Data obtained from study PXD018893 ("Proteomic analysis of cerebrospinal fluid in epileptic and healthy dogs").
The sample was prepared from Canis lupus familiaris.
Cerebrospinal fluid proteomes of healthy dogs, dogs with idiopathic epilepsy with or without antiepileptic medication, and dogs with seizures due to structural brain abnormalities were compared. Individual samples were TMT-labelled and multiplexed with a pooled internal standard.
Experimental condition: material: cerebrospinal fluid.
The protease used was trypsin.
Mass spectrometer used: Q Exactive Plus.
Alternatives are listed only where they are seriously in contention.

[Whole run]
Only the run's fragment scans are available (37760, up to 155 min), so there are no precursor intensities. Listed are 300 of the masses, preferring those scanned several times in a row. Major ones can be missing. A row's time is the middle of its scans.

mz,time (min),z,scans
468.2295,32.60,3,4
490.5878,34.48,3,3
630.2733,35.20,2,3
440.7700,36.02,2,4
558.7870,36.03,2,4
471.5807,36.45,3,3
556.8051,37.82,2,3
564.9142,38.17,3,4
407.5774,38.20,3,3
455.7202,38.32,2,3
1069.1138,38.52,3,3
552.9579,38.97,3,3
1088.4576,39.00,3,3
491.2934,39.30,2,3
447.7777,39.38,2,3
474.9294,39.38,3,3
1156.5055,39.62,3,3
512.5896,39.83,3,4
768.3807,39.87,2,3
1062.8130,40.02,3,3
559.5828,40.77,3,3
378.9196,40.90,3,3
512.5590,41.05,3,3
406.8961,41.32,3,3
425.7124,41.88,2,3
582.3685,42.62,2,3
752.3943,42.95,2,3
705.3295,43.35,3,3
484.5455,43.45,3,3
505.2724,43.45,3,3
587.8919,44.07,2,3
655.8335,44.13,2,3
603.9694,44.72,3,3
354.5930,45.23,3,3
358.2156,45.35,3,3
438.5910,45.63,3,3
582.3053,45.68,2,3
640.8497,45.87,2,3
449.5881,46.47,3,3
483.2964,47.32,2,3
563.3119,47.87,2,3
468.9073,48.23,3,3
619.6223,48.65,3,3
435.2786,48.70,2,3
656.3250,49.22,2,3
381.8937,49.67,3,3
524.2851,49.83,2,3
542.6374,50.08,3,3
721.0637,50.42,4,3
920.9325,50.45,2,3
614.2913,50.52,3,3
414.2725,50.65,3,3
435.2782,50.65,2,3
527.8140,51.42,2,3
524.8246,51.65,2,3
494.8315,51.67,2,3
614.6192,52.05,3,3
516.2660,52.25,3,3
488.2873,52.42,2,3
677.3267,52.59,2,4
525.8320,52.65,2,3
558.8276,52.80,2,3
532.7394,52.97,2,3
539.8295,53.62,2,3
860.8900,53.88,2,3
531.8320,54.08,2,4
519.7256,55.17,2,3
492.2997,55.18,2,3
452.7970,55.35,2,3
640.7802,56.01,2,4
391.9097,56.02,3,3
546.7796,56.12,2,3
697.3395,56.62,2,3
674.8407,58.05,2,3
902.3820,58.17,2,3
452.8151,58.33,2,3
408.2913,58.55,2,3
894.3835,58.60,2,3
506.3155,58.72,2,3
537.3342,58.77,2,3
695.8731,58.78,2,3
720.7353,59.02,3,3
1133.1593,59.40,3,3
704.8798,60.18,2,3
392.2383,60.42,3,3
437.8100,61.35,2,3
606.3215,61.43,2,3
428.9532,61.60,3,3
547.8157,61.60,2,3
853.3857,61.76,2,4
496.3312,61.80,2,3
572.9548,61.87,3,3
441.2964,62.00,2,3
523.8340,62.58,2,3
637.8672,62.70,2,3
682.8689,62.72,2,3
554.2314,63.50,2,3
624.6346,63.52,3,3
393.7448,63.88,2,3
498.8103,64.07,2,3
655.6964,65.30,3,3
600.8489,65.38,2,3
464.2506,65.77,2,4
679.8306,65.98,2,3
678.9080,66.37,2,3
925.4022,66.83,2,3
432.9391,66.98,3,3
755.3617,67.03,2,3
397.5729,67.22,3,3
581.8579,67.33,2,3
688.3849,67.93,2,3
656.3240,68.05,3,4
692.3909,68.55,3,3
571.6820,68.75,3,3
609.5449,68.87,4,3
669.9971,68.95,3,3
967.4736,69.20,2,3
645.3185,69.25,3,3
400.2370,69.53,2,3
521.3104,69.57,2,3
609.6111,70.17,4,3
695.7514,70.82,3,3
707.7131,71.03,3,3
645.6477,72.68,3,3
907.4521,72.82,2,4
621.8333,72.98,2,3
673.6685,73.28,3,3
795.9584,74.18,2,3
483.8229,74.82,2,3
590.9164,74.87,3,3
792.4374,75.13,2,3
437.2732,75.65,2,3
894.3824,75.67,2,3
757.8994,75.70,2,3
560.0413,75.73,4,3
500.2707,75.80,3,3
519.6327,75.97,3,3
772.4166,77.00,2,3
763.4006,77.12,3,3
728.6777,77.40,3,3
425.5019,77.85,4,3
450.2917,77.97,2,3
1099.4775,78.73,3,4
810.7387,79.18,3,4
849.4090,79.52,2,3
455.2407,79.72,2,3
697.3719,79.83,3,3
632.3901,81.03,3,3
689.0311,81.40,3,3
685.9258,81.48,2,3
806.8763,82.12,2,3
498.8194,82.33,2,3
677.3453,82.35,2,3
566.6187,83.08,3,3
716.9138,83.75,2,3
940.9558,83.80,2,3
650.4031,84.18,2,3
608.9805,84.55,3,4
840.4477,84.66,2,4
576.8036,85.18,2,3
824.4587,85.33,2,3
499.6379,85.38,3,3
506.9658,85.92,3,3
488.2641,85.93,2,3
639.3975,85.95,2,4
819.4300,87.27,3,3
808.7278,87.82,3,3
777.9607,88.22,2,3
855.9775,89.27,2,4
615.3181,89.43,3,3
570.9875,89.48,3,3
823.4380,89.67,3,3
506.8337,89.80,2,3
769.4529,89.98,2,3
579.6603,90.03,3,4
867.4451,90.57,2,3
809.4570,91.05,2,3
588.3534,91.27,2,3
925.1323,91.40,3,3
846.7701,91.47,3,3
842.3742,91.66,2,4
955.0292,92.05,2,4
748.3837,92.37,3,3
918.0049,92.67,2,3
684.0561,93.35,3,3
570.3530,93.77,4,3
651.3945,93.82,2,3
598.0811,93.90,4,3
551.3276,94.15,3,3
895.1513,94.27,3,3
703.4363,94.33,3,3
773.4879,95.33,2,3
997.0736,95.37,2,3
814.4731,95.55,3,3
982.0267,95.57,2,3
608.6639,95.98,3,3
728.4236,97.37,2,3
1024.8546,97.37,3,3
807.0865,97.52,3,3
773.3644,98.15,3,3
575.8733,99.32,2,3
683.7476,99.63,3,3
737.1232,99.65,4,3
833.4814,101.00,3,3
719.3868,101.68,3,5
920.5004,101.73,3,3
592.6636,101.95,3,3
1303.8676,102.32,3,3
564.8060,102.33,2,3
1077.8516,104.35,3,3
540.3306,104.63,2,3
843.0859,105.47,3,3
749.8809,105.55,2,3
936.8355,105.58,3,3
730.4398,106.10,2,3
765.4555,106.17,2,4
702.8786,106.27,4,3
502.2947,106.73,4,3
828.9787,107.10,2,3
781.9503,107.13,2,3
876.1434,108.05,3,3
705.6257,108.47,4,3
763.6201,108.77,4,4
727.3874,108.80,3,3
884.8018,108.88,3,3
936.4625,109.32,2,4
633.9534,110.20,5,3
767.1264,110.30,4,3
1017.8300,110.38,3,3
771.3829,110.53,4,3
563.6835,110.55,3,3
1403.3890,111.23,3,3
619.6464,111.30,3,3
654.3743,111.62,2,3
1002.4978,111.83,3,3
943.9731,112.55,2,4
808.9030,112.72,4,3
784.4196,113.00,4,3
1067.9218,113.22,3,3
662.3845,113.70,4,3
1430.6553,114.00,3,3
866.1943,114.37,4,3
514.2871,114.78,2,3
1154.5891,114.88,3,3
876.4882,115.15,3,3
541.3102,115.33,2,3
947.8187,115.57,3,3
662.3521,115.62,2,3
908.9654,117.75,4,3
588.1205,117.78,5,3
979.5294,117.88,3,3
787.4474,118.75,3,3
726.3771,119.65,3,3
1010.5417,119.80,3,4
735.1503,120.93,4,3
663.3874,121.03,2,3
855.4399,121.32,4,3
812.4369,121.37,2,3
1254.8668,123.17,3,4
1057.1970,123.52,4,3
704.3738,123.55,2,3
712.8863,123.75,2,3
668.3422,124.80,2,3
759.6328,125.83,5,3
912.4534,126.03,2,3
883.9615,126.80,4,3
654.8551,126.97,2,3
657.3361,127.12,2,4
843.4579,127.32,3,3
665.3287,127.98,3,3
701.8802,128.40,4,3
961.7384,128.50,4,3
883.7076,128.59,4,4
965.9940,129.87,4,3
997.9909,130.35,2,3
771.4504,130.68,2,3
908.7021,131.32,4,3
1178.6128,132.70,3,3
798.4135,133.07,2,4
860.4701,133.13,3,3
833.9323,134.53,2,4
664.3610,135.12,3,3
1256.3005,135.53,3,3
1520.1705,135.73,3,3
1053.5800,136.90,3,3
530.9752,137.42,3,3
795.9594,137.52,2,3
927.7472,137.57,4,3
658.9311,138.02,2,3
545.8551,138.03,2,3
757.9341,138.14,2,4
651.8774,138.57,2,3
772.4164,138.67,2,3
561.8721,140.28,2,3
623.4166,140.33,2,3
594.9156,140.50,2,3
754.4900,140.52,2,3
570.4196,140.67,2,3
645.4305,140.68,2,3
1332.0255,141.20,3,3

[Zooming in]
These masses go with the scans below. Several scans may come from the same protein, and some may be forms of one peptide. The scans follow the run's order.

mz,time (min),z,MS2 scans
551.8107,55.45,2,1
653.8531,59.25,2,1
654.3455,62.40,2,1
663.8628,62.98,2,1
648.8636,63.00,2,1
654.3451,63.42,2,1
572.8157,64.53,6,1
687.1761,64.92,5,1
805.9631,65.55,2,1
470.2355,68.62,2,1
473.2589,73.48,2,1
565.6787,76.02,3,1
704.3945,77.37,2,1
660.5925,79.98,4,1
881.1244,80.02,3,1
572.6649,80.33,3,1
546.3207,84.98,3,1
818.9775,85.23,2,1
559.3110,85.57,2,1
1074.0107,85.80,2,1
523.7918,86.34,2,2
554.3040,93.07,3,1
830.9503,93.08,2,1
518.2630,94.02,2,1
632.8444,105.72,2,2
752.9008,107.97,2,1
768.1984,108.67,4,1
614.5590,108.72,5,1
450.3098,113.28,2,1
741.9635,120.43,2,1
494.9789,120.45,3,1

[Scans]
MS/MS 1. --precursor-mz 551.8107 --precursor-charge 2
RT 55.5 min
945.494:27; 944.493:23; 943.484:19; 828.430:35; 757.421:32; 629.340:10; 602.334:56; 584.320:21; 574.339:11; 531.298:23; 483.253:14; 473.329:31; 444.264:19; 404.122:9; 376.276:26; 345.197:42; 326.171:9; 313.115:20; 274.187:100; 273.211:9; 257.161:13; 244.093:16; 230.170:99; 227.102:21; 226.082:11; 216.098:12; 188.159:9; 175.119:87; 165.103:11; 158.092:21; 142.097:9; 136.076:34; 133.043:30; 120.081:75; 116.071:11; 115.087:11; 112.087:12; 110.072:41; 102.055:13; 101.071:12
Interpretation: [TMT6plex]-DVSAPEVR isolated at M+1 [99%]
Ion assignments: 274.187: y(2), 230.170: whole tag, 175.119: y(1), 602.334: b(4), 345.197: b(1), 828.430: b(6), 757.421: y(7), 531.298: b(3), 158.092: y(1)-NH3, 227.102: internal-PE, 584.320: b(4)-H2O, 444.264: b(2), 483.253: y(4)-NH3, 257.161: y(2)-NH3, 102.055: E immonium, 112.087: R-NH3 immonium, 574.339: a(4), 326.171: internal-PEV

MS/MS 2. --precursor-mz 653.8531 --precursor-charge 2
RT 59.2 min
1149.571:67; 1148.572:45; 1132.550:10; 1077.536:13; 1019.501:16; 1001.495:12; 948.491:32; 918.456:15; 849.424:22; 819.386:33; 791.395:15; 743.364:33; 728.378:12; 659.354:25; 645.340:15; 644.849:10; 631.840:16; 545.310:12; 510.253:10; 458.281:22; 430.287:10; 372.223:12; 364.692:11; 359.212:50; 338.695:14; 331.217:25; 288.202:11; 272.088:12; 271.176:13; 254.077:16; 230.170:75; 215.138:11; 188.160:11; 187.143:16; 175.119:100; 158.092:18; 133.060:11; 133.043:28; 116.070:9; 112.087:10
Interpretation: [TMT6plex]-EVSNC[Carbamidomethyl]VTIR [99%]
Ion assignments: 175.119: y(1), 230.170: whole tag, 359.212: b(1), 819.386: b(5), 948.491: y(8), 133.043: C(cam) immonium, 659.354: b(4), 331.217: a(1), 458.281: b(2), 849.424: y(7), 158.092: y(1)-NH3, 1019.501: b(7), 187.143: internal-TI-CO, 791.395: a(5), 645.340: prec-NH3^2, 918.456: b(6), 271.176: y(2)-NH3, 1001.495: b(7)-H2O, 545.310: b(3), 372.223: y(3)-NH3, 215.138: internal-TI, 288.202: y(2), 430.287: a(2), 112.087: R-NH3 immonium, 644.849: prec-H2O^2

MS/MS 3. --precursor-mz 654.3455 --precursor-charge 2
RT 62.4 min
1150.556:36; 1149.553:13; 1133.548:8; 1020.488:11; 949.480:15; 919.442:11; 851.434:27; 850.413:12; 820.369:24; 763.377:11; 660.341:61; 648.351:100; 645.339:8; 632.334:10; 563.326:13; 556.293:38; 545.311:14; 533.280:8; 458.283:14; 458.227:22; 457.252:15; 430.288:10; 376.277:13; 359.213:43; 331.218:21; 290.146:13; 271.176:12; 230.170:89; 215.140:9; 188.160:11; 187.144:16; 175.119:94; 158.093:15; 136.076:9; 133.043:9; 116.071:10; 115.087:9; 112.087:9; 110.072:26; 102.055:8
Compared with scan 2, this peptide measures about 0.98 Da heavier. The peaks in common include scan 2's b(1), b(2), b(3) and y(1). Shifted by that mass: scan 2's b(4) to 660.341, b(5) to 820.369, b(6) to 919.442, b(7) to 1020.488, y(7) to 850.413.
Interpretation: [TMT6plex]-EVSN[Deamidated]C[Carbamidomethyl]VTIR [99%]
Ion assignments: 648.351: y(5), 175.119: y(1), 230.170: whole tag, 660.341: b(4), 359.213: b(1), 820.369: b(5), 331.218: a(1), 187.144: internal-TI-CO, 158.093: y(1)-NH3, 949.480: y(8), 545.311: b(3), 458.283: b(2), 271.176: y(2)-NH3, 850.413: y(7), 763.377: y(6), 919.442: b(6), 1020.488: b(7), 430.288: a(2), 133.043: C(cam) immonium, 112.087: R-NH3 immonium, 215.140: internal-TI, 645.339: prec-H2O^2, 102.055: E immonium

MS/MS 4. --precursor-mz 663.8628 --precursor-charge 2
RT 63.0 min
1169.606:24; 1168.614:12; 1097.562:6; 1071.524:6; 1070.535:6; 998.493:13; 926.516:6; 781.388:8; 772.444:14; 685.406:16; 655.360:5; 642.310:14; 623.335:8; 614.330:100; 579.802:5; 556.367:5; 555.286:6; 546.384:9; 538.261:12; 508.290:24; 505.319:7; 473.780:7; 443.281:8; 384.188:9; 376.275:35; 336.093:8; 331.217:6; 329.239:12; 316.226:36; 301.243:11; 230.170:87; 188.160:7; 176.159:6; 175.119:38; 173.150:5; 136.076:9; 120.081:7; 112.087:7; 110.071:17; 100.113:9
Interpretation: [TMT6plex]-VNLESPGPER [99%]
Ion assignments: 230.170: whole tag, 175.119: y(1), 685.406: b(4), 642.310: y(6), 772.444: b(5), 998.493: y(9), 538.261: y(5)-NH3, 329.239: b(1), 301.243: a(1), 384.188: y(3)-NH3, 443.281: b(2), 112.087: R-NH3 immonium, 555.286: y(5), 926.516: b(7), 655.360: prec-NH3^2, 556.367: b(3)

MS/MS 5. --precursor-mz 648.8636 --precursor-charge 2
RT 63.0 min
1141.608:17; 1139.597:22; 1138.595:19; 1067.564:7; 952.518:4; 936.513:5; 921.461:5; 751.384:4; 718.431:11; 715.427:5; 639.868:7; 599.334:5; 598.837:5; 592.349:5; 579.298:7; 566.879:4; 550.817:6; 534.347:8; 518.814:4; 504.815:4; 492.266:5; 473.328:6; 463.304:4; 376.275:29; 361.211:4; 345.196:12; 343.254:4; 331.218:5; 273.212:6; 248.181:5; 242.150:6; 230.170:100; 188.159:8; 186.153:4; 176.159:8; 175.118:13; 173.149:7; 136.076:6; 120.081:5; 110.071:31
Interpretation: [TMT6plex]-DFSPSSAK[TMT6plex] [35%]; none of these [65%]
Ion assignments: 230.170: whole tag, 376.275: y(1), 345.196: b(1), 718.431: y(5), 534.347: y(3), 639.868: prec-H2O^2, 579.298: b(3), 120.081: F immonium, 921.461: b(7), 492.266: b(2), 952.518: y(7)

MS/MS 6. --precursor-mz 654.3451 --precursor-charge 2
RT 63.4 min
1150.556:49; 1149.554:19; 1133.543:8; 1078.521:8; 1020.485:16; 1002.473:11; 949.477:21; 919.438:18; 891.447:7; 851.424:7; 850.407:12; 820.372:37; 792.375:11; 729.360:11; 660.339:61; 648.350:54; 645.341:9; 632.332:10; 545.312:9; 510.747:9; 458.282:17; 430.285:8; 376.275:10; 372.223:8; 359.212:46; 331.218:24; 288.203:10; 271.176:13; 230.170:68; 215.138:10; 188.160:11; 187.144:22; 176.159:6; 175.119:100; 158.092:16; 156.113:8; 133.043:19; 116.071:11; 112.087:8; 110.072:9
Same precursor as scan 3. The peaks in common include scan 3's b(4), b(5), b(6), b(7), y(1), y(5), y(7) and y(8).
Interpretation: [TMT6plex]-EVSN[Deamidated]C[Carbamidomethyl]VTIR [99%]
Ion assignments: 175.119: y(1), 230.170: whole tag, 660.339: b(4), 648.350: y(5), 359.212: b(1), 820.372: b(5), 331.218: a(1), 187.144: internal-TI-CO, 949.477: y(8), 133.043: C(cam) immonium, 919.438: b(6), 458.282: b(2), 1020.485: b(7), 158.092: y(1)-NH3, 271.176: y(2)-NH3, 850.407: y(7), 792.375: a(5), 1002.473: b(7)-H2O, 215.138: internal-TI, 288.203: y(2), 645.341: prec-H2O^2, 545.312: b(3), 112.087: R-NH3 immonium, 372.223: y(3)-NH3, 430.285: a(2), 891.447: a(6)

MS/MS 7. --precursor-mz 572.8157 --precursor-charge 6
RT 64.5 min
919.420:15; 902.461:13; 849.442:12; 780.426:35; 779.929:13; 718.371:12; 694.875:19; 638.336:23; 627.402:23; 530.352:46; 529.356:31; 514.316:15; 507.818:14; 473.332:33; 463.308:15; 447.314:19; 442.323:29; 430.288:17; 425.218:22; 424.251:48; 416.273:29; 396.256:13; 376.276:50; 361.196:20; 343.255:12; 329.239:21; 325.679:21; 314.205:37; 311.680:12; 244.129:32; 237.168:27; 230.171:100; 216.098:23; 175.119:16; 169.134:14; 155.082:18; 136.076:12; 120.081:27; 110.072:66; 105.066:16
Interpretation: [TMT6plex]-GHPEAQPPPLSSEHK[TMT6plex]EPVAGDSVPGPK[TMT6plex] [90%]
Ion assignments: 230.171: whole tag, 110.072: H immonium, 376.276: y(1), 424.251: b(2), 530.352: y(3), 314.205: y(4)^2, 473.332: y(2), 237.168: y(2)^2, 627.402: y(4), 325.679: b(4)^2, 361.196: b(5)^2, 155.082: internal-PG, 396.256: a(2), 849.442: b(6)

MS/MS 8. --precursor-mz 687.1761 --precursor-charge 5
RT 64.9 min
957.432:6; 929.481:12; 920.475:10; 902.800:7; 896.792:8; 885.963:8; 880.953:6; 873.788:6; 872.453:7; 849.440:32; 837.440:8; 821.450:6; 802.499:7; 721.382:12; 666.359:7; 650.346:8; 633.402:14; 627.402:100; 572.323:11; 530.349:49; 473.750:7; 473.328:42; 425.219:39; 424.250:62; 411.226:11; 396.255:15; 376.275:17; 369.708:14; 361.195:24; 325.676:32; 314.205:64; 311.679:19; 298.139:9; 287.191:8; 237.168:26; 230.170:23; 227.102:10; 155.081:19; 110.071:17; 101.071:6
Same neutral mass as scan 7, in a different charge state and at about the same time. Recurring here: scan 7's b(5)^2, b(6), y(1), y(2), y(2)^2, y(3), y(4) and y(4)^2.
Interpretation: [TMT6plex]-GHPEAQPPPLSSEHK[TMT6plex]EPVAGDSVPGPK[TMT6plex] [90%]
Ion assignments: 627.402: y(4), 314.205: y(4)^2, 424.250: b(2), 530.349: y(3), 473.328: y(2), 425.219: b(6)^2, 325.676: b(4)^2, 849.440: b(6), 237.168: y(2)^2, 361.195: b(5)^2, 230.170: whole tag, 155.081: internal-PG, 376.275: y(1), 110.071: H immonium, 396.255: a(2), 721.382: b(5), 227.102: internal-PE, 298.139: internal-PEA, 650.346: b(4), 287.191: b(1), 473.750: b(7)^2, 902.800: b(22)^3, 821.450: a(6), 101.071: Q immonium, 873.788: b(21)^3

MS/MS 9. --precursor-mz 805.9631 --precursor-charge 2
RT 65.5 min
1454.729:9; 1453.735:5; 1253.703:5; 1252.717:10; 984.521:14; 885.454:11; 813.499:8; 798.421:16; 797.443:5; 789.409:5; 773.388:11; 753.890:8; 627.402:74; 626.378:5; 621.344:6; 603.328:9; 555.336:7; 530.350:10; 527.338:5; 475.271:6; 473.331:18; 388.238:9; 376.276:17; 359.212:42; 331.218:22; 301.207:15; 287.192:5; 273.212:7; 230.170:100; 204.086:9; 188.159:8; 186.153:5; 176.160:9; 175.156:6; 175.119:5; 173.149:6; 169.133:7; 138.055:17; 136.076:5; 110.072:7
Against scan 8, this peptide measures about 1820.93 Da lighter. The peaks in common include scan 8's y(1), y(2), y(3) and y(4).
Interpretation: [TMT6plex]-EPVAGDSVPGPK[TMT6plex] [99%]
Ion assignments: 230.170: whole tag, 627.402: y(4), 359.212: b(1), 331.218: a(1), 473.331: y(2), 376.276: y(1), 798.421: b(6), 984.521: b(8), 885.454: b(7), 1252.717: y(11), 530.350: y(3), 813.499: y(6), 555.336: b(3), 626.378: b(4), 797.443: prec-NH3^2, 527.338: a(3)

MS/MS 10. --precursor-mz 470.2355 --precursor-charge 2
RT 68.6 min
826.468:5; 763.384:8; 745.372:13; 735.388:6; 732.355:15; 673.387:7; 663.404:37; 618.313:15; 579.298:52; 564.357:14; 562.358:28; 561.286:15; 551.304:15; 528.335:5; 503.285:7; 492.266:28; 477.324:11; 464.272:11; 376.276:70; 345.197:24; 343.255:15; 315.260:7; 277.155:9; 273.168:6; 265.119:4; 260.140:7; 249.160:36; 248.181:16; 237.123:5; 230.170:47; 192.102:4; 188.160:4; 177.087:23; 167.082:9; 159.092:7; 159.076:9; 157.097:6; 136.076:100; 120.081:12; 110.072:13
Interpretation: [TMT6plex]-DFSPSSA [95%]
Ion assignments: 579.298: b(3), 230.170: whole tag, 492.266: b(2), 345.197: b(1), 177.087: y(2), 561.286: b(3)-H2O, 551.304: a(3), 745.372: b(5)-H2O, 120.081: F immonium, 464.272: a(2), 159.076: y(2)-H2O, 763.384: b(5), 735.388: a(5)

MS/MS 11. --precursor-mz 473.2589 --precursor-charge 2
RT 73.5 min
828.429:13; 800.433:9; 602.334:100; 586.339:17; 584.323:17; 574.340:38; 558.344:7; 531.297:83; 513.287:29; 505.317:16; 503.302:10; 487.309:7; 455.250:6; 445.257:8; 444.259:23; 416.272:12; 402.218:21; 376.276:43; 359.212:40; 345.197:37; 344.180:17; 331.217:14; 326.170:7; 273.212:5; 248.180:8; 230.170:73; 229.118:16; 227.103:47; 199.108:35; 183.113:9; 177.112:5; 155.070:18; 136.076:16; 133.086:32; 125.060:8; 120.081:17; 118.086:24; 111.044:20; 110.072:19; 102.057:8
Interpretation: [TMT6plex]-DVSAPEV [98%]
Ion assignments: 602.334: b(4), 531.297: b(3), 230.170: whole tag, 227.103: internal-PE, 574.340: a(4), 345.197: b(1), 199.108: internal-PE-CO, 513.287: b(3)-H2O, 118.086: y(1), 344.180: y(3), 584.323: b(4)-H2O, 229.118: y(2)-H2O, 828.429: b(6), 416.272: a(2), 503.302: a(3), 800.433: a(6), 326.170: y(3)-H2O

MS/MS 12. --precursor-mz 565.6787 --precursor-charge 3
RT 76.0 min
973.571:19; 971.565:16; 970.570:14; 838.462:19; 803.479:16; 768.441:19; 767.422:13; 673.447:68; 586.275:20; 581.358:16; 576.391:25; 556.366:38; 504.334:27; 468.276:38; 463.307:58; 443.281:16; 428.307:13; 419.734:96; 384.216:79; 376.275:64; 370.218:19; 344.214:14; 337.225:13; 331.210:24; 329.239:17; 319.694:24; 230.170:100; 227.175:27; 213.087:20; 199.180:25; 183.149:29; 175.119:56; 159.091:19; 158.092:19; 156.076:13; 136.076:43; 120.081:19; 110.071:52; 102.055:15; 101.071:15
Interpretation: [TMT6plex]-THLGEALAPLSK[TMT6plex] [99%]
Ion assignments: 230.170: whole tag, 419.734: b(6)^2, 384.216: b(5)^2, 673.447: y(4), 376.275: y(1), 463.307: y(2), 110.071: H immonium, 468.276: b(2), 576.391: y(3), 319.694: b(4)^2, 838.462: b(6), 581.358: b(3), 102.055: E immonium, 767.422: b(5), 337.225: y(4)^2

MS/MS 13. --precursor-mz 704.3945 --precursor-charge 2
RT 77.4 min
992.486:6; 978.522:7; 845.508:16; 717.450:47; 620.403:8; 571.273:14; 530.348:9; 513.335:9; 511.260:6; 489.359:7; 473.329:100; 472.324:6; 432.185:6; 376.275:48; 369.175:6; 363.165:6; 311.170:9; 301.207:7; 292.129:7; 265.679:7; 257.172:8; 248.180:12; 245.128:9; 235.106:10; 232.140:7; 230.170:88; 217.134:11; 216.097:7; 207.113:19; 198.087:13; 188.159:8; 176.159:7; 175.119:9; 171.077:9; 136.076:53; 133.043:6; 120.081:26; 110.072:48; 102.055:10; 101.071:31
Interpretation: AYQSLGAPFPK[TMT6plex] [99%]
Ion assignments: 473.329: y(2), 230.170: whole tag, 136.076: Y immonium, 376.275: y(1), 717.450: y(4), 101.071: Q immonium, 120.081: F immonium, 207.113: a(2), 845.508: y(6), 198.087: internal-QS-H2O, 217.134: internal-PF-CO, 235.106: b(2), 245.128: internal-PF, 620.403: y(3), 216.097: internal-QS, 292.129: internal-YQ, 363.165: b(3), 432.185: b(4)-H2O

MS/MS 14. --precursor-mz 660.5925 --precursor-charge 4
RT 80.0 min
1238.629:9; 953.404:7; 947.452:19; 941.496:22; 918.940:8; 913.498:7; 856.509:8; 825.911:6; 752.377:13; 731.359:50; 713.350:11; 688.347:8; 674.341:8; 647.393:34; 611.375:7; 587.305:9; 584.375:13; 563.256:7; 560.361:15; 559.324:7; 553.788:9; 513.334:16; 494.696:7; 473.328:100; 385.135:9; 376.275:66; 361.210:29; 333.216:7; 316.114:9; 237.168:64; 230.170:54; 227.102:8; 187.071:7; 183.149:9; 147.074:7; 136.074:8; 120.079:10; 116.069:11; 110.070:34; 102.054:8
Interpretation: [TMT6plex]-MPESGPLPEAHQFGEGVSSPK[TMT6plex] [99%]
Ion assignments: 473.328: y(2), 376.275: y(1), 237.168: y(2)^2, 230.170: whole tag, 731.359: b(5), 110.070: H immonium, 647.393: y(4), 361.210: b(1), 941.496: b(7), 947.452: b(16)^2, 560.361: y(3), 752.377: b(12)^2, 713.350: b(5)-H2O, 120.079: F immonium, 587.305: b(3), 1238.629: b(10), 674.341: b(4), 227.102: internal-PE, 102.054: E immonium, 918.940: b(15)^2, 688.347: b(11)^2, 333.216: a(1), 563.256: internal-PEAHQ, 913.498: a(7), 187.071: internal-GE, 825.911: b(13)^2

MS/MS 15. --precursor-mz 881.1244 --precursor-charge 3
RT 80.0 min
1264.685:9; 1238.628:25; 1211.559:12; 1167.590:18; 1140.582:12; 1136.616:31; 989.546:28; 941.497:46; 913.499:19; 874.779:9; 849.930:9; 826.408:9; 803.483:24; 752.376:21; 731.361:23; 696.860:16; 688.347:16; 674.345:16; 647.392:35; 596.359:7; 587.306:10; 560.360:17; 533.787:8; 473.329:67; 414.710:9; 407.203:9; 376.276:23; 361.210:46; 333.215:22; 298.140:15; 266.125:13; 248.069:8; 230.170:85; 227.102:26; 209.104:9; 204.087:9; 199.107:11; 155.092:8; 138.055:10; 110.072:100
Interpretation: [TMT6plex]-MPESGPLPEAHQFGEGVSSPK[TMT6plex] isolated at M+2 [99%]
Ion assignments: 110.072: H immonium, 230.170: whole tag, 473.329: y(2), 361.210: b(1), 941.497: b(7), 647.392: y(4), 1136.616: y(9), 989.546: y(8), 227.102: internal-PE, 1238.628: b(10), 803.483: y(6), 731.361: b(5), 376.276: y(1), 333.215: a(1), 752.376: b(12)^2, 913.499: a(7), 1167.590: b(9), 560.360: y(3), 688.347: b(11)^2, 674.345: b(4), 298.140: internal-PEA, 266.125: internal-HQ, 199.107: internal-PE-CO, 587.306: b(3), 874.779: prec-NH3^3, 209.104: internal-AH, 849.930: y(14)^2

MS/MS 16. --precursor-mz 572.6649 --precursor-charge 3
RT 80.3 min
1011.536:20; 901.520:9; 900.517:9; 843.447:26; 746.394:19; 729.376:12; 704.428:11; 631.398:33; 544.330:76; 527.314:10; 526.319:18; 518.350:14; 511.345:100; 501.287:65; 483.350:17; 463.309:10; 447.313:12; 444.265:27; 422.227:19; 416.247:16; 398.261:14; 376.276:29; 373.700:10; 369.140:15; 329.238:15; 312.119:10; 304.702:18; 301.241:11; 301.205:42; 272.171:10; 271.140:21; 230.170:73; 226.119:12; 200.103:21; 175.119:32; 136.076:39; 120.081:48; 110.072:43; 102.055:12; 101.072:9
Interpretation: [TMT6plex]-APLPPPAPPQFQAR [99%]
Ion assignments: 511.345: b(3), 230.170: whole tag, 120.081: F immonium, 301.205: b(1), 175.119: y(1), 843.447: y(7), 1011.536: y(9), 422.227: y(7)^2, 746.394: y(6), 483.350: a(3), 398.261: b(2), 373.700: y(6)^2, 101.072: Q immonium

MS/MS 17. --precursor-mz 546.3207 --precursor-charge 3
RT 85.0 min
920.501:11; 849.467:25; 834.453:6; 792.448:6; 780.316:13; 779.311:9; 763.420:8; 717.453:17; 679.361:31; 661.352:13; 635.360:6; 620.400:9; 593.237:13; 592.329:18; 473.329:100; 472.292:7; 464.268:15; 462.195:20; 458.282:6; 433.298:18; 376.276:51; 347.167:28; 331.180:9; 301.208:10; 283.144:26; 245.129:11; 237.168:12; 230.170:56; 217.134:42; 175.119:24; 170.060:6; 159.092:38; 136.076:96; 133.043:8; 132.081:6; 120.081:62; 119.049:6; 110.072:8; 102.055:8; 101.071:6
Relative to scan 13, this peptide measures about 229.17 Da heavier. Recurring here: scan 13's y(1), y(2), y(3) and y(4). Shifted by that mass: that scan's b(2) to 464.268, b(3) to 592.329.
Interpretation: [TMT6plex]-AYQSLGAPFPK[TMT6plex] [99%]
Ion assignments: 473.329: y(2), 136.076: Y immonium, 120.081: F immonium, 230.170: whole tag, 376.276: y(1), 217.134: internal-PF-CO, 679.361: b(4), 849.467: b(6), 592.329: b(3), 717.453: y(4), 464.268: b(2), 661.352: b(4)-H2O, 237.168: y(2)^2, 245.129: internal-PF, 920.501: b(7), 301.208: b(1), 620.400: y(3), 101.071: Q immonium, 792.448: b(5)

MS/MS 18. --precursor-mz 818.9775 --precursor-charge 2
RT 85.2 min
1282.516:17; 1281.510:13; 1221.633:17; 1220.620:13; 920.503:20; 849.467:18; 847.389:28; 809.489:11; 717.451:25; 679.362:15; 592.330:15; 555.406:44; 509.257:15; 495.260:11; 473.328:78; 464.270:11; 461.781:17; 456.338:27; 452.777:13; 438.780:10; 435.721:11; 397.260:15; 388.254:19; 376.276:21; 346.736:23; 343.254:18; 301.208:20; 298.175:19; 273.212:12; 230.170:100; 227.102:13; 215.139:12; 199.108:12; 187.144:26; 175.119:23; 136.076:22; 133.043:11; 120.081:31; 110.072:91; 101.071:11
The same neutral mass as scan 17, at another charge and at about the same time. Recurring here: that scan's b(2), b(3), b(4), b(6), b(7), y(1), y(2) and y(4).
Interpretation: [TMT6plex]-AYQSLGAPFPK[TMT6plex] [99%]
Ion assignments: 230.170: whole tag, 473.328: y(2), 120.081: F immonium, 717.451: y(4), 136.076: Y immonium, 376.276: y(1), 920.503: b(7), 301.208: b(1), 849.467: b(6), 592.330: b(3), 679.362: b(4), 273.212: a(1), 464.270: b(2), 101.071: Q immonium

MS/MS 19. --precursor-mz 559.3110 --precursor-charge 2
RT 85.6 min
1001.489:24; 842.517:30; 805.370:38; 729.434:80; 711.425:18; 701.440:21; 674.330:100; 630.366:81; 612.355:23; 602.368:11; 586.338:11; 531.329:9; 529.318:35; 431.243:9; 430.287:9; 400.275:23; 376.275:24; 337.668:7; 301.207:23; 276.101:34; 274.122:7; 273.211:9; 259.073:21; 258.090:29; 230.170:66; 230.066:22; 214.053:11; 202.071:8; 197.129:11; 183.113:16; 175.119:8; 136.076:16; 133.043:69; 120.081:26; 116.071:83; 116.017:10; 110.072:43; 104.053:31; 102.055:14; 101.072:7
Interpretation: [TMT6plex]-AVETVIC[Carbamidomethyl]P [99%]
Ion assignments: 116.071: y(1), 630.366: b(4), 729.434: b(5), 133.043: C(cam) immonium, 230.170: whole tag, 529.318: b(3), 276.101: y(2), 842.517: b(6), 258.090: y(2)-H2O, 612.355: b(4)-H2O, 400.275: b(2), 301.207: b(1), 701.440: a(5), 711.425: b(5)-H2O, 102.055: E immonium, 602.368: a(4), 273.211: a(1)

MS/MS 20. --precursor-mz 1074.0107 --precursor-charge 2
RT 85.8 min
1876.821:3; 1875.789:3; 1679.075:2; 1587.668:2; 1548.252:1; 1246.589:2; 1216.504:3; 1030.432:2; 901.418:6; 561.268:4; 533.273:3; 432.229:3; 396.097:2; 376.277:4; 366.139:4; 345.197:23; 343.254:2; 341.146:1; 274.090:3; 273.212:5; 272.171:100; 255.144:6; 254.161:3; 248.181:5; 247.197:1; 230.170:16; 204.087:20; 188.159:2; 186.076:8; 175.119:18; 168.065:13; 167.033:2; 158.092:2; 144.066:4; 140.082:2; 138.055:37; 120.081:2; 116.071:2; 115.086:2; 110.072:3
Interpretation: [TMT6plex]-N[Deamidated]SEPQDEGELFQGVDPR [85%]; none of these [15%]
Ion assignments: 272.171: y(2), 345.197: b(1), 175.119: y(1), 230.170: whole tag, 255.144: y(2)-NH3, 901.418: b(6), 561.268: b(3), 254.161: y(2)-H2O, 1216.504: b(9), 533.273: a(3), 432.229: b(2), 1246.589: y(11), 120.081: F immonium, 158.092: y(1)-NH3, 341.146: internal-PQD

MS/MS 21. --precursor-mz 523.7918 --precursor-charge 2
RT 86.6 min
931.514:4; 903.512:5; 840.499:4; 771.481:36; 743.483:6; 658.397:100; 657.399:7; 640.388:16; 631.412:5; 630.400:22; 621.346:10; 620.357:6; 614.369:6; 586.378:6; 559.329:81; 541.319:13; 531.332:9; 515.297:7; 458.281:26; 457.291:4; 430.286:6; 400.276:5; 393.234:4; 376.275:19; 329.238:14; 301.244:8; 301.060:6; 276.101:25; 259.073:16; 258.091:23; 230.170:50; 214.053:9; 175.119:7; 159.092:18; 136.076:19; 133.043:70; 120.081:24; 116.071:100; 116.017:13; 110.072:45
Relative to scan 19, this peptide measures about 71.04 Da lighter. The peaks in common include that scan's y(1) and y(2). Moved by the same mass: that scan's b(2) to 329.238 (b(1) here), b(3) to 458.281 (b(2) here), b(4) to 559.329 (b(3) here), b(5) to 658.397 (b(4) here), b(6) to 771.481 (b(5) here).
Interpretation: [TMT6plex]-VETVIC[Carbamidomethyl]P [99%]
Ion assignments: 116.071: y(1), 658.397: b(4), 559.329: b(3), 133.043: C(cam) immonium, 230.170: whole tag, 771.481: b(5), 458.281: b(2), 276.101: y(2), 258.091: y(2)-H2O, 630.400: a(4), 640.388: b(4)-H2O, 329.238: b(1), 541.319: b(3)-H2O, 531.332: a(3), 301.244: a(1), 743.483: a(5), 430.286: a(2), 903.512: a(6), 931.514: b(6)

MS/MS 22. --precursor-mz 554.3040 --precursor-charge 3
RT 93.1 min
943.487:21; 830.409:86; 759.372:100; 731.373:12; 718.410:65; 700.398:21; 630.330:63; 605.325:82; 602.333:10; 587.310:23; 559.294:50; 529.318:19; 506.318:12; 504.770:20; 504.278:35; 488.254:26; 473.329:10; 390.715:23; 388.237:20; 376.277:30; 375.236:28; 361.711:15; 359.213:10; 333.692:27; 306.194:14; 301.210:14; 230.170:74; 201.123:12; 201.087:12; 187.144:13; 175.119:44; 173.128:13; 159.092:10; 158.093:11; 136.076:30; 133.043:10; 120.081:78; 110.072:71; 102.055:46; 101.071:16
Interpretation: [TMT6plex]-EEAAEALLTETVR [99%]
Ion assignments: 759.372: b(5), 830.409: b(6), 605.325: y(5), 230.170: whole tag, 718.410: y(6), 630.330: b(4), 559.294: b(3), 102.055: E immonium, 175.119: y(1), 504.278: y(4), 375.236: y(3), 488.254: b(2), 587.310: y(5)-H2O, 943.487: b(7), 700.398: y(6)-H2O, 173.128: internal-TV-CO, 731.373: a(5), 201.123: internal-TV, 201.087: internal-EA, 158.093: y(1)-NH3, 359.213: b(1), 602.333: a(4)

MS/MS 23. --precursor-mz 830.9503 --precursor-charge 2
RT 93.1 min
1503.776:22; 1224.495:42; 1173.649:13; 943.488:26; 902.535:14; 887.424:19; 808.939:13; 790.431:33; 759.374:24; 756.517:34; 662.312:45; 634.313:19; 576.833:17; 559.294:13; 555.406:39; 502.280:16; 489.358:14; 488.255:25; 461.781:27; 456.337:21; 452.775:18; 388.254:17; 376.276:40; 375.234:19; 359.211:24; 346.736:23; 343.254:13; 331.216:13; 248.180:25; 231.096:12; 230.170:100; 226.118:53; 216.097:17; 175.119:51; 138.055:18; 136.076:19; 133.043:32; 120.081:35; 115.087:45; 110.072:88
The same neutral mass as scan 22, at another charge and at about the same time. The peaks in common include scan 22's b(1), b(2), b(3), b(5), b(7), y(1) and y(3).
Interpretation: [TMT6plex]-EEAAEALLTETVR [99%]
Ion assignments: 230.170: whole tag, 175.119: y(1), 943.488: b(7), 488.255: b(2), 759.374: b(5), 359.211: b(1), 375.234: y(3), 902.535: y(8), 559.294: b(3), 1173.649: y(11), 331.216: a(1)

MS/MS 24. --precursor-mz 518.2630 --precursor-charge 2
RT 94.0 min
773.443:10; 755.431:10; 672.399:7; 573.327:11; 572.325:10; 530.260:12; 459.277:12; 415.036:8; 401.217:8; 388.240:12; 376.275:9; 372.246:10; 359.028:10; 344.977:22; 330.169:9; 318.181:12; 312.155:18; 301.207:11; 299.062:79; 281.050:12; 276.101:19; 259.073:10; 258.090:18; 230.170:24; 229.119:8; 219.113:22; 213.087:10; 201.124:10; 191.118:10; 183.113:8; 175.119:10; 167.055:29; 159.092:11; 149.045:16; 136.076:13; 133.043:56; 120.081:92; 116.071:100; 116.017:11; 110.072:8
Against scan 21, the neutral mass is about 11.06 Da lighter. Recurring here: that scan's y(1) and y(2). Shifted by that mass: scan 21's b(1) to 318.181 (b(3) here).
Interpretation: FAVETVIC[Carbamidomethyl]P [98%]
Ion assignments: 116.071: y(1), 120.081: F immonium, 133.043: C(cam) immonium, 219.113: b(2), 276.101: y(2), 258.090: y(2)-H2O, 312.155: internal-VET-H2O, 530.260: b(5)-H2O, 318.181: b(3), 191.118: a(2), 330.169: internal-VET

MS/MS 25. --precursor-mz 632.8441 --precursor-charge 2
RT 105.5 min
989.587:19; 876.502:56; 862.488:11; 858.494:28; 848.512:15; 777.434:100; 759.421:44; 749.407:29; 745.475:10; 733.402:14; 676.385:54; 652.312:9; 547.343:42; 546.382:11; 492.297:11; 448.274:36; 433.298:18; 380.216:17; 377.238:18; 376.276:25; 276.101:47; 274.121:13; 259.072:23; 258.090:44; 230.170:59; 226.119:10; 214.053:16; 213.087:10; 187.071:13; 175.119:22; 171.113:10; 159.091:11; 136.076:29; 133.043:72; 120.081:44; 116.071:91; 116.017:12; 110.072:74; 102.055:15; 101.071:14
Against scan 24, this peptide measures about 229.16 Da heavier. Recurring here: that scan's y(1) and y(2). Shifted by that mass: scan 24's b(2) to 448.274, b(3) to 547.343.
Interpretation: [TMT6plex]-FAVETVIC[Carbamidomethyl]P [99%]
Ion assignments: 777.434: b(5), 116.071: y(1), 133.043: C(cam) immonium, 230.170: whole tag, 876.502: b(6), 676.385: b(4), 276.101: y(2), 258.090: y(2)-H2O, 120.081: F immonium, 759.421: b(5)-H2O, 547.343: b(3), 448.274: b(2), 858.494: b(6)-H2O, 989.587: b(7), 377.238: b(1), 848.512: a(6), 102.055: E immonium, 274.121: internal-IC[Carbamidomethyl], 171.113: internal-AV

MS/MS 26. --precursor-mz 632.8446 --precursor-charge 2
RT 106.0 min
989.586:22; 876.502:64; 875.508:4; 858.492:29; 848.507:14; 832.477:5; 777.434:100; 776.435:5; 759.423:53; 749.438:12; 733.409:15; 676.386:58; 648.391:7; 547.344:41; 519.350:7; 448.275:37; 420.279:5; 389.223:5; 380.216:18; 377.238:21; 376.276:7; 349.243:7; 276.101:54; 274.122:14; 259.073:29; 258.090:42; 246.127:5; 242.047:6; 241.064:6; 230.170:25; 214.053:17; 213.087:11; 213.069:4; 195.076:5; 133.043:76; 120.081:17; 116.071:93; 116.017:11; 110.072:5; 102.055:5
Same precursor as scan 25. Shared peaks include scan 25's b(2), b(3), b(4), b(5), b(6), b(7), y(1) and y(2).
Interpretation: [TMT6plex]-FAVETVIC[Carbamidomethyl]P [99%]
Ion assignments: 777.434: b(5), 116.071: y(1), 133.043: C(cam) immonium, 876.502: b(6), 676.386: b(4), 276.101: y(2), 759.423: b(5)-H2O, 258.090: y(2)-H2O, 547.344: b(3), 448.275: b(2), 858.492: b(6)-H2O, 230.170: whole tag, 989.586: b(7), 377.238: b(1), 120.081: F immonium, 848.507: a(6), 274.122: internal-IC[Carbamidomethyl], 749.438: a(5), 349.243: a(1), 648.391: a(4), 519.350: a(3), 102.055: E immonium, 420.279: a(2), 246.127: internal-IC[Carbamidomethyl]-CO

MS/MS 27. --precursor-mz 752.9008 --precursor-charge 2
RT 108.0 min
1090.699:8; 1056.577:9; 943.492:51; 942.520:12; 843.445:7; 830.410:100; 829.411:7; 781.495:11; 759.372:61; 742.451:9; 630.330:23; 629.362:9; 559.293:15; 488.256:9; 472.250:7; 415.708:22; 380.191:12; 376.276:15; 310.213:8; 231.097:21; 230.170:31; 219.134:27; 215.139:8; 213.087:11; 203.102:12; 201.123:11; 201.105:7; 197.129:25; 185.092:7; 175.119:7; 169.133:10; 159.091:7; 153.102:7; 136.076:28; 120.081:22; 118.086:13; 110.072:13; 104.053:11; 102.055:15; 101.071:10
Relative to scan 23, the neutral mass is about 156.10 Da lighter. Shared peaks include scan 23's b(2), b(3), b(5) and b(7). Shifted by that mass: scan 23's y(3) to 219.134 (y(2) here).
Interpretation: [TMT6plex]-EEAAEALLTETV [99%]
Ion assignments: 830.410: b(6), 759.372: b(5), 943.492: b(7), 230.170: whole tag, 219.134: y(2), 197.129: internal-LT-H2O, 630.330: b(4), 231.097: internal-TE, 559.293: b(3), 102.055: E immonium, 118.086: y(1), 203.102: internal-TE-CO, 213.087: internal-TE-H2O, 201.123: y(2)-H2O, 1056.577: b(8), 488.256: b(2), 215.139: internal-LT

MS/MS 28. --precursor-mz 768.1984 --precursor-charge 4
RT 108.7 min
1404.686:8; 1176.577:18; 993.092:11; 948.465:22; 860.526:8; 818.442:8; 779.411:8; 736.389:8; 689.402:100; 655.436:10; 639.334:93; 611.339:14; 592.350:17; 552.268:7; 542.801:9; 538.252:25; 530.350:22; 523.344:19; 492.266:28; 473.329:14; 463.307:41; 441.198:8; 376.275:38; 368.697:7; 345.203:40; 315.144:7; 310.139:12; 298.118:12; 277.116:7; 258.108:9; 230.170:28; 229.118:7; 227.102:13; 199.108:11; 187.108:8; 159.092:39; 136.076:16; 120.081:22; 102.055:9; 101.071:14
Interpretation: [TMT6plex]-ALAAVLLQALDRPASPPAPGGSQQGPK[TMT6plex] isolated at M+1 [60%]; none of these [40%]
Ion assignments: 376.275: y(1), 230.170: whole tag, 530.350: y(3), 473.329: y(2), 101.071: Q immonium, 993.092: b(18)^2, 655.436: b(5), 542.801: y(9)^2, 860.526: b(15)^2

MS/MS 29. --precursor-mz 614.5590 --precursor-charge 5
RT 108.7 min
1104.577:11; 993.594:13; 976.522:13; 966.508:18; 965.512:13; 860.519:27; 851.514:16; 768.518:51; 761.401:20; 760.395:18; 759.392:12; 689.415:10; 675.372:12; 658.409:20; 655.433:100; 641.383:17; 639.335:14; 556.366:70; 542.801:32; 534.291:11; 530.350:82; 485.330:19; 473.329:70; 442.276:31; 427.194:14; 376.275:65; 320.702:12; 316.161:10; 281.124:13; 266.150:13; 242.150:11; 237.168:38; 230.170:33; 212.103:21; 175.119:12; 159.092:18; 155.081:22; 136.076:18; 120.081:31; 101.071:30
Interpretation: [TMT6plex]-ALAAVLLQALDRPASPPAPGGSQQGPK[TMT6plex] [90%]
Ion assignments: 655.433: b(5), 530.350: y(3), 556.366: b(4), 473.329: y(2), 376.275: y(1), 768.518: b(6), 237.168: y(2)^2, 230.170: whole tag, 542.801: y(9)^2, 101.071: Q immonium, 860.519: b(15)^2, 155.081: internal-PG, 212.103: internal-PGG, 658.409: y(4), 485.330: b(3), 641.383: y(4)-NH3, 851.514: b(15)-H2O^2, 427.194: internal-PGGSQ, 266.150: internal-PPA, 675.372: y(12)^2, 242.150: internal-LQ, 534.291: y(9)-NH3^2

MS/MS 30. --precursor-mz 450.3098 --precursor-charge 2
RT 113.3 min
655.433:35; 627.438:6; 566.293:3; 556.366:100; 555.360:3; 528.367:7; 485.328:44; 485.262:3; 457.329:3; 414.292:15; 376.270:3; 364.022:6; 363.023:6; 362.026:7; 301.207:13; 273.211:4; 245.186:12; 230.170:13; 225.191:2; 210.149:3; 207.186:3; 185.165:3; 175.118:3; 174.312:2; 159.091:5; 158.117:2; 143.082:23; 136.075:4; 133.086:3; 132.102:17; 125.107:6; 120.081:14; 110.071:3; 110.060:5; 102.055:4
Against scan 29, the neutral mass is about 2169.15 Da lighter. Shared peaks include that scan's b(3), b(4) and b(5).
Interpretation: [TMT6plex]-ALAAVLL [99%]
Ion assignments: 556.366: b(4), 485.328: b(3), 655.433: b(5), 143.082: internal-AA, 132.102: y(1), 414.292: b(2), 301.207: b(1), 230.170: whole tag, 245.186: y(2), 528.367: a(4), 627.438: a(5), 273.211: a(1), 457.329: a(3)

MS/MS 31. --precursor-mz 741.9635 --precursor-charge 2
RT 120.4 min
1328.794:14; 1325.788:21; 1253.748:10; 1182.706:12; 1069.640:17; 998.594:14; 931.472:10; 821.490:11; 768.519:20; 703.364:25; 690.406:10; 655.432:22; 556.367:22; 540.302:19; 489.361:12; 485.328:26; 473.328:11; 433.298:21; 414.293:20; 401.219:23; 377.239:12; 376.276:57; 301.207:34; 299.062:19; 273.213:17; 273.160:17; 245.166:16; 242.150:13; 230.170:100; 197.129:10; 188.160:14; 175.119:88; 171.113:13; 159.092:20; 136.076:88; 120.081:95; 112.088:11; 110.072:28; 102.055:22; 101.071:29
Compared with scan 30, the neutral mass is about 583.31 Da heavier. Recurring here: scan 30's b(1), b(2), b(3), b(4) and b(5).
Interpretation: [TMT6plex]-ALAAVLLQALDR [99%]
Ion assignments: 230.170: whole tag, 175.119: y(1), 301.207: b(1), 101.071: Q immonium, 485.328: b(3), 556.367: b(4), 655.432: b(5), 414.293: b(2), 768.519: b(6), 1069.640: y(10), 273.213: a(1), 998.594: y(9), 242.150: internal-AAV, 1182.706: y(11), 112.088: R-NH3 immonium

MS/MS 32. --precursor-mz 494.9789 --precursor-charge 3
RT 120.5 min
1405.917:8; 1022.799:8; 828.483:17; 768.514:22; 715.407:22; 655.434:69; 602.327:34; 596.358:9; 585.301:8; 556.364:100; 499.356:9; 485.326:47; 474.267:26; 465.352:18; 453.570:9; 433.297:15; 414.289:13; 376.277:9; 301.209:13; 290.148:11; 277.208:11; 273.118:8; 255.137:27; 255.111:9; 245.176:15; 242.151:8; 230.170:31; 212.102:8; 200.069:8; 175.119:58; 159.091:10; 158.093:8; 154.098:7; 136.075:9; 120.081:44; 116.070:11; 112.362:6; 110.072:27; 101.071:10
The same neutral mass as scan 31, in a different charge state and at about the same time. The peaks in common include scan 31's b(1), b(2), b(3), b(4), b(5), b(6) and y(1).
Interpretation: [TMT6plex]-ALAAVLLQALDR [99%]
Ion assignments: 556.364: b(4), 655.434: b(5), 175.119: y(1), 485.326: b(3), 602.327: y(5), 230.170: whole tag, 474.267: y(4), 715.407: y(6), 768.514: b(6), 828.483: y(7), 414.289: b(2), 301.209: b(1), 290.148: y(2), 101.071: Q immonium, 242.151: internal-LQ, 273.118: y(2)-NH3, 158.093: y(1)-NH3, 585.301: y(5)-NH3

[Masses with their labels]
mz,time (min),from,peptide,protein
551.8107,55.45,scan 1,[TMT6plex]-DVSAPEVR isolated at M+1,VGF
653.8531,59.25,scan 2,[TMT6plex]-EVSNC[Carbamidomethyl]VTIR,Integral membrane protein 2 (A0A8C0PF88)
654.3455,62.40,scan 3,[TMT6plex]-EVSN[Deamidated]C[Carbamidomethyl]VTIR,Integral membrane protein 2 (A0A8C0PF88)
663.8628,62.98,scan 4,[TMT6plex]-VNLESPGPER,VGF
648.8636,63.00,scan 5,[TMT6plex]-DFSPSSAK[TMT6plex] (only a guess),"VGF, if the peptide is right"
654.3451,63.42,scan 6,[TMT6plex]-EVSN[Deamidated]C[Carbamidomethyl]VTIR,Integral membrane protein 2 (A0A8C0PF88)
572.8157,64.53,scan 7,[TMT6plex]-GHPEAQPPPLSSEHK[TMT6plex]EPVAGDSVPGPK[TMT6plex],VGF
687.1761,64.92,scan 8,[TMT6plex]-GHPEAQPPPLSSEHK[TMT6plex]EPVAGDSVPGPK[TMT6plex],VGF
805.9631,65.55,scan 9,[TMT6plex]-EPVAGDSVPGPK[TMT6plex],VGF
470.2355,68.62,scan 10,[TMT6plex]-DFSPSSA,VGF
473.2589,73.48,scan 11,[TMT6plex]-DVSAPEV,VGF
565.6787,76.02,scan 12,[TMT6plex]-THLGEALAPLSK[TMT6plex],VGF
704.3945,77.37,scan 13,AYQSLGAPFPK[TMT6plex],VGF
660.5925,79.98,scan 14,[TMT6plex]-MPESGPLPEAHQFGEGVSSPK[TMT6plex],VGF
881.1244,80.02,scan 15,[TMT6plex]-MPESGPLPEAHQFGEGVSSPK[TMT6plex] isolated at M+2,VGF
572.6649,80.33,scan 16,[TMT6plex]-APLPPPAPPQFQAR,VGF
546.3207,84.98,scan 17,[TMT6plex]-AYQSLGAPFPK[TMT6plex],VGF
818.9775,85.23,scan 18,[TMT6plex]-AYQSLGAPFPK[TMT6plex],VGF
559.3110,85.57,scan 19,[TMT6plex]-AVETVIC[Carbamidomethyl]P,Integral membrane protein 2 (A0A8C0PF88)
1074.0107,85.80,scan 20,[TMT6plex]-N[Deamidated]SEPQDEGELFQGVDPR,VGF
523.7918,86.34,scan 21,[TMT6plex]-VETVIC[Carbamidomethyl]P,Integral membrane protein 2 (A0A8C0PF88)
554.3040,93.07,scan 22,[TMT6plex]-EEAAEALLTETVR,VGF
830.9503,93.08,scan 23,[TMT6plex]-EEAAEALLTETVR,VGF
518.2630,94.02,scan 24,FAVETVIC[Carbamidomethyl]P,Integral membrane protein 2 (A0A8C0PF88)
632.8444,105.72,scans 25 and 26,[TMT6plex]-FAVETVIC[Carbamidomethyl]P,Integral membrane protein 2 (A0A8C0PF88)
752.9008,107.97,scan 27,[TMT6plex]-EEAAEALLTETV,VGF
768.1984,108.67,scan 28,[TMT6plex]-ALAAVLLQALDRPASPPAPGGSQQGPK[TMT6plex] isolated at M+1 (uncertain),"VGF, if the peptide is right"
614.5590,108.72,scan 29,[TMT6plex]-ALAAVLLQALDRPASPPAPGGSQQGPK[TMT6plex],VGF
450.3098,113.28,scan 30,[TMT6plex]-ALAAVLL,VGF
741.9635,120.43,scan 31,[TMT6plex]-ALAAVLLQALDR,VGF
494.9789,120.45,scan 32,[TMT6plex]-ALAAVLLQALDR,VGF

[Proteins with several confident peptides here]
- Scans 1, 4, 7, 8, 9, 10, 11, 12, 13, 14, 15, 16, 17, 18, 20, 22, 23, 27, 29, 30, 31 and 32: 16 peptides of VGF nerve growth factor inducible (VGF, A0A8I3MBU3). These scans cover residues 27-61, 65-121, 169-175, 196-205 and 222-279 of its 617 residues. Scans 5 and 28 may belong here too.
- Scans 2, 3, 6, 19, 21, 24, 25 and 26: 4 peptides of Integral membrane protein 2 (A0A8C0PF88). These scans cover residues 253-261 and 267-275 of its 275 residues.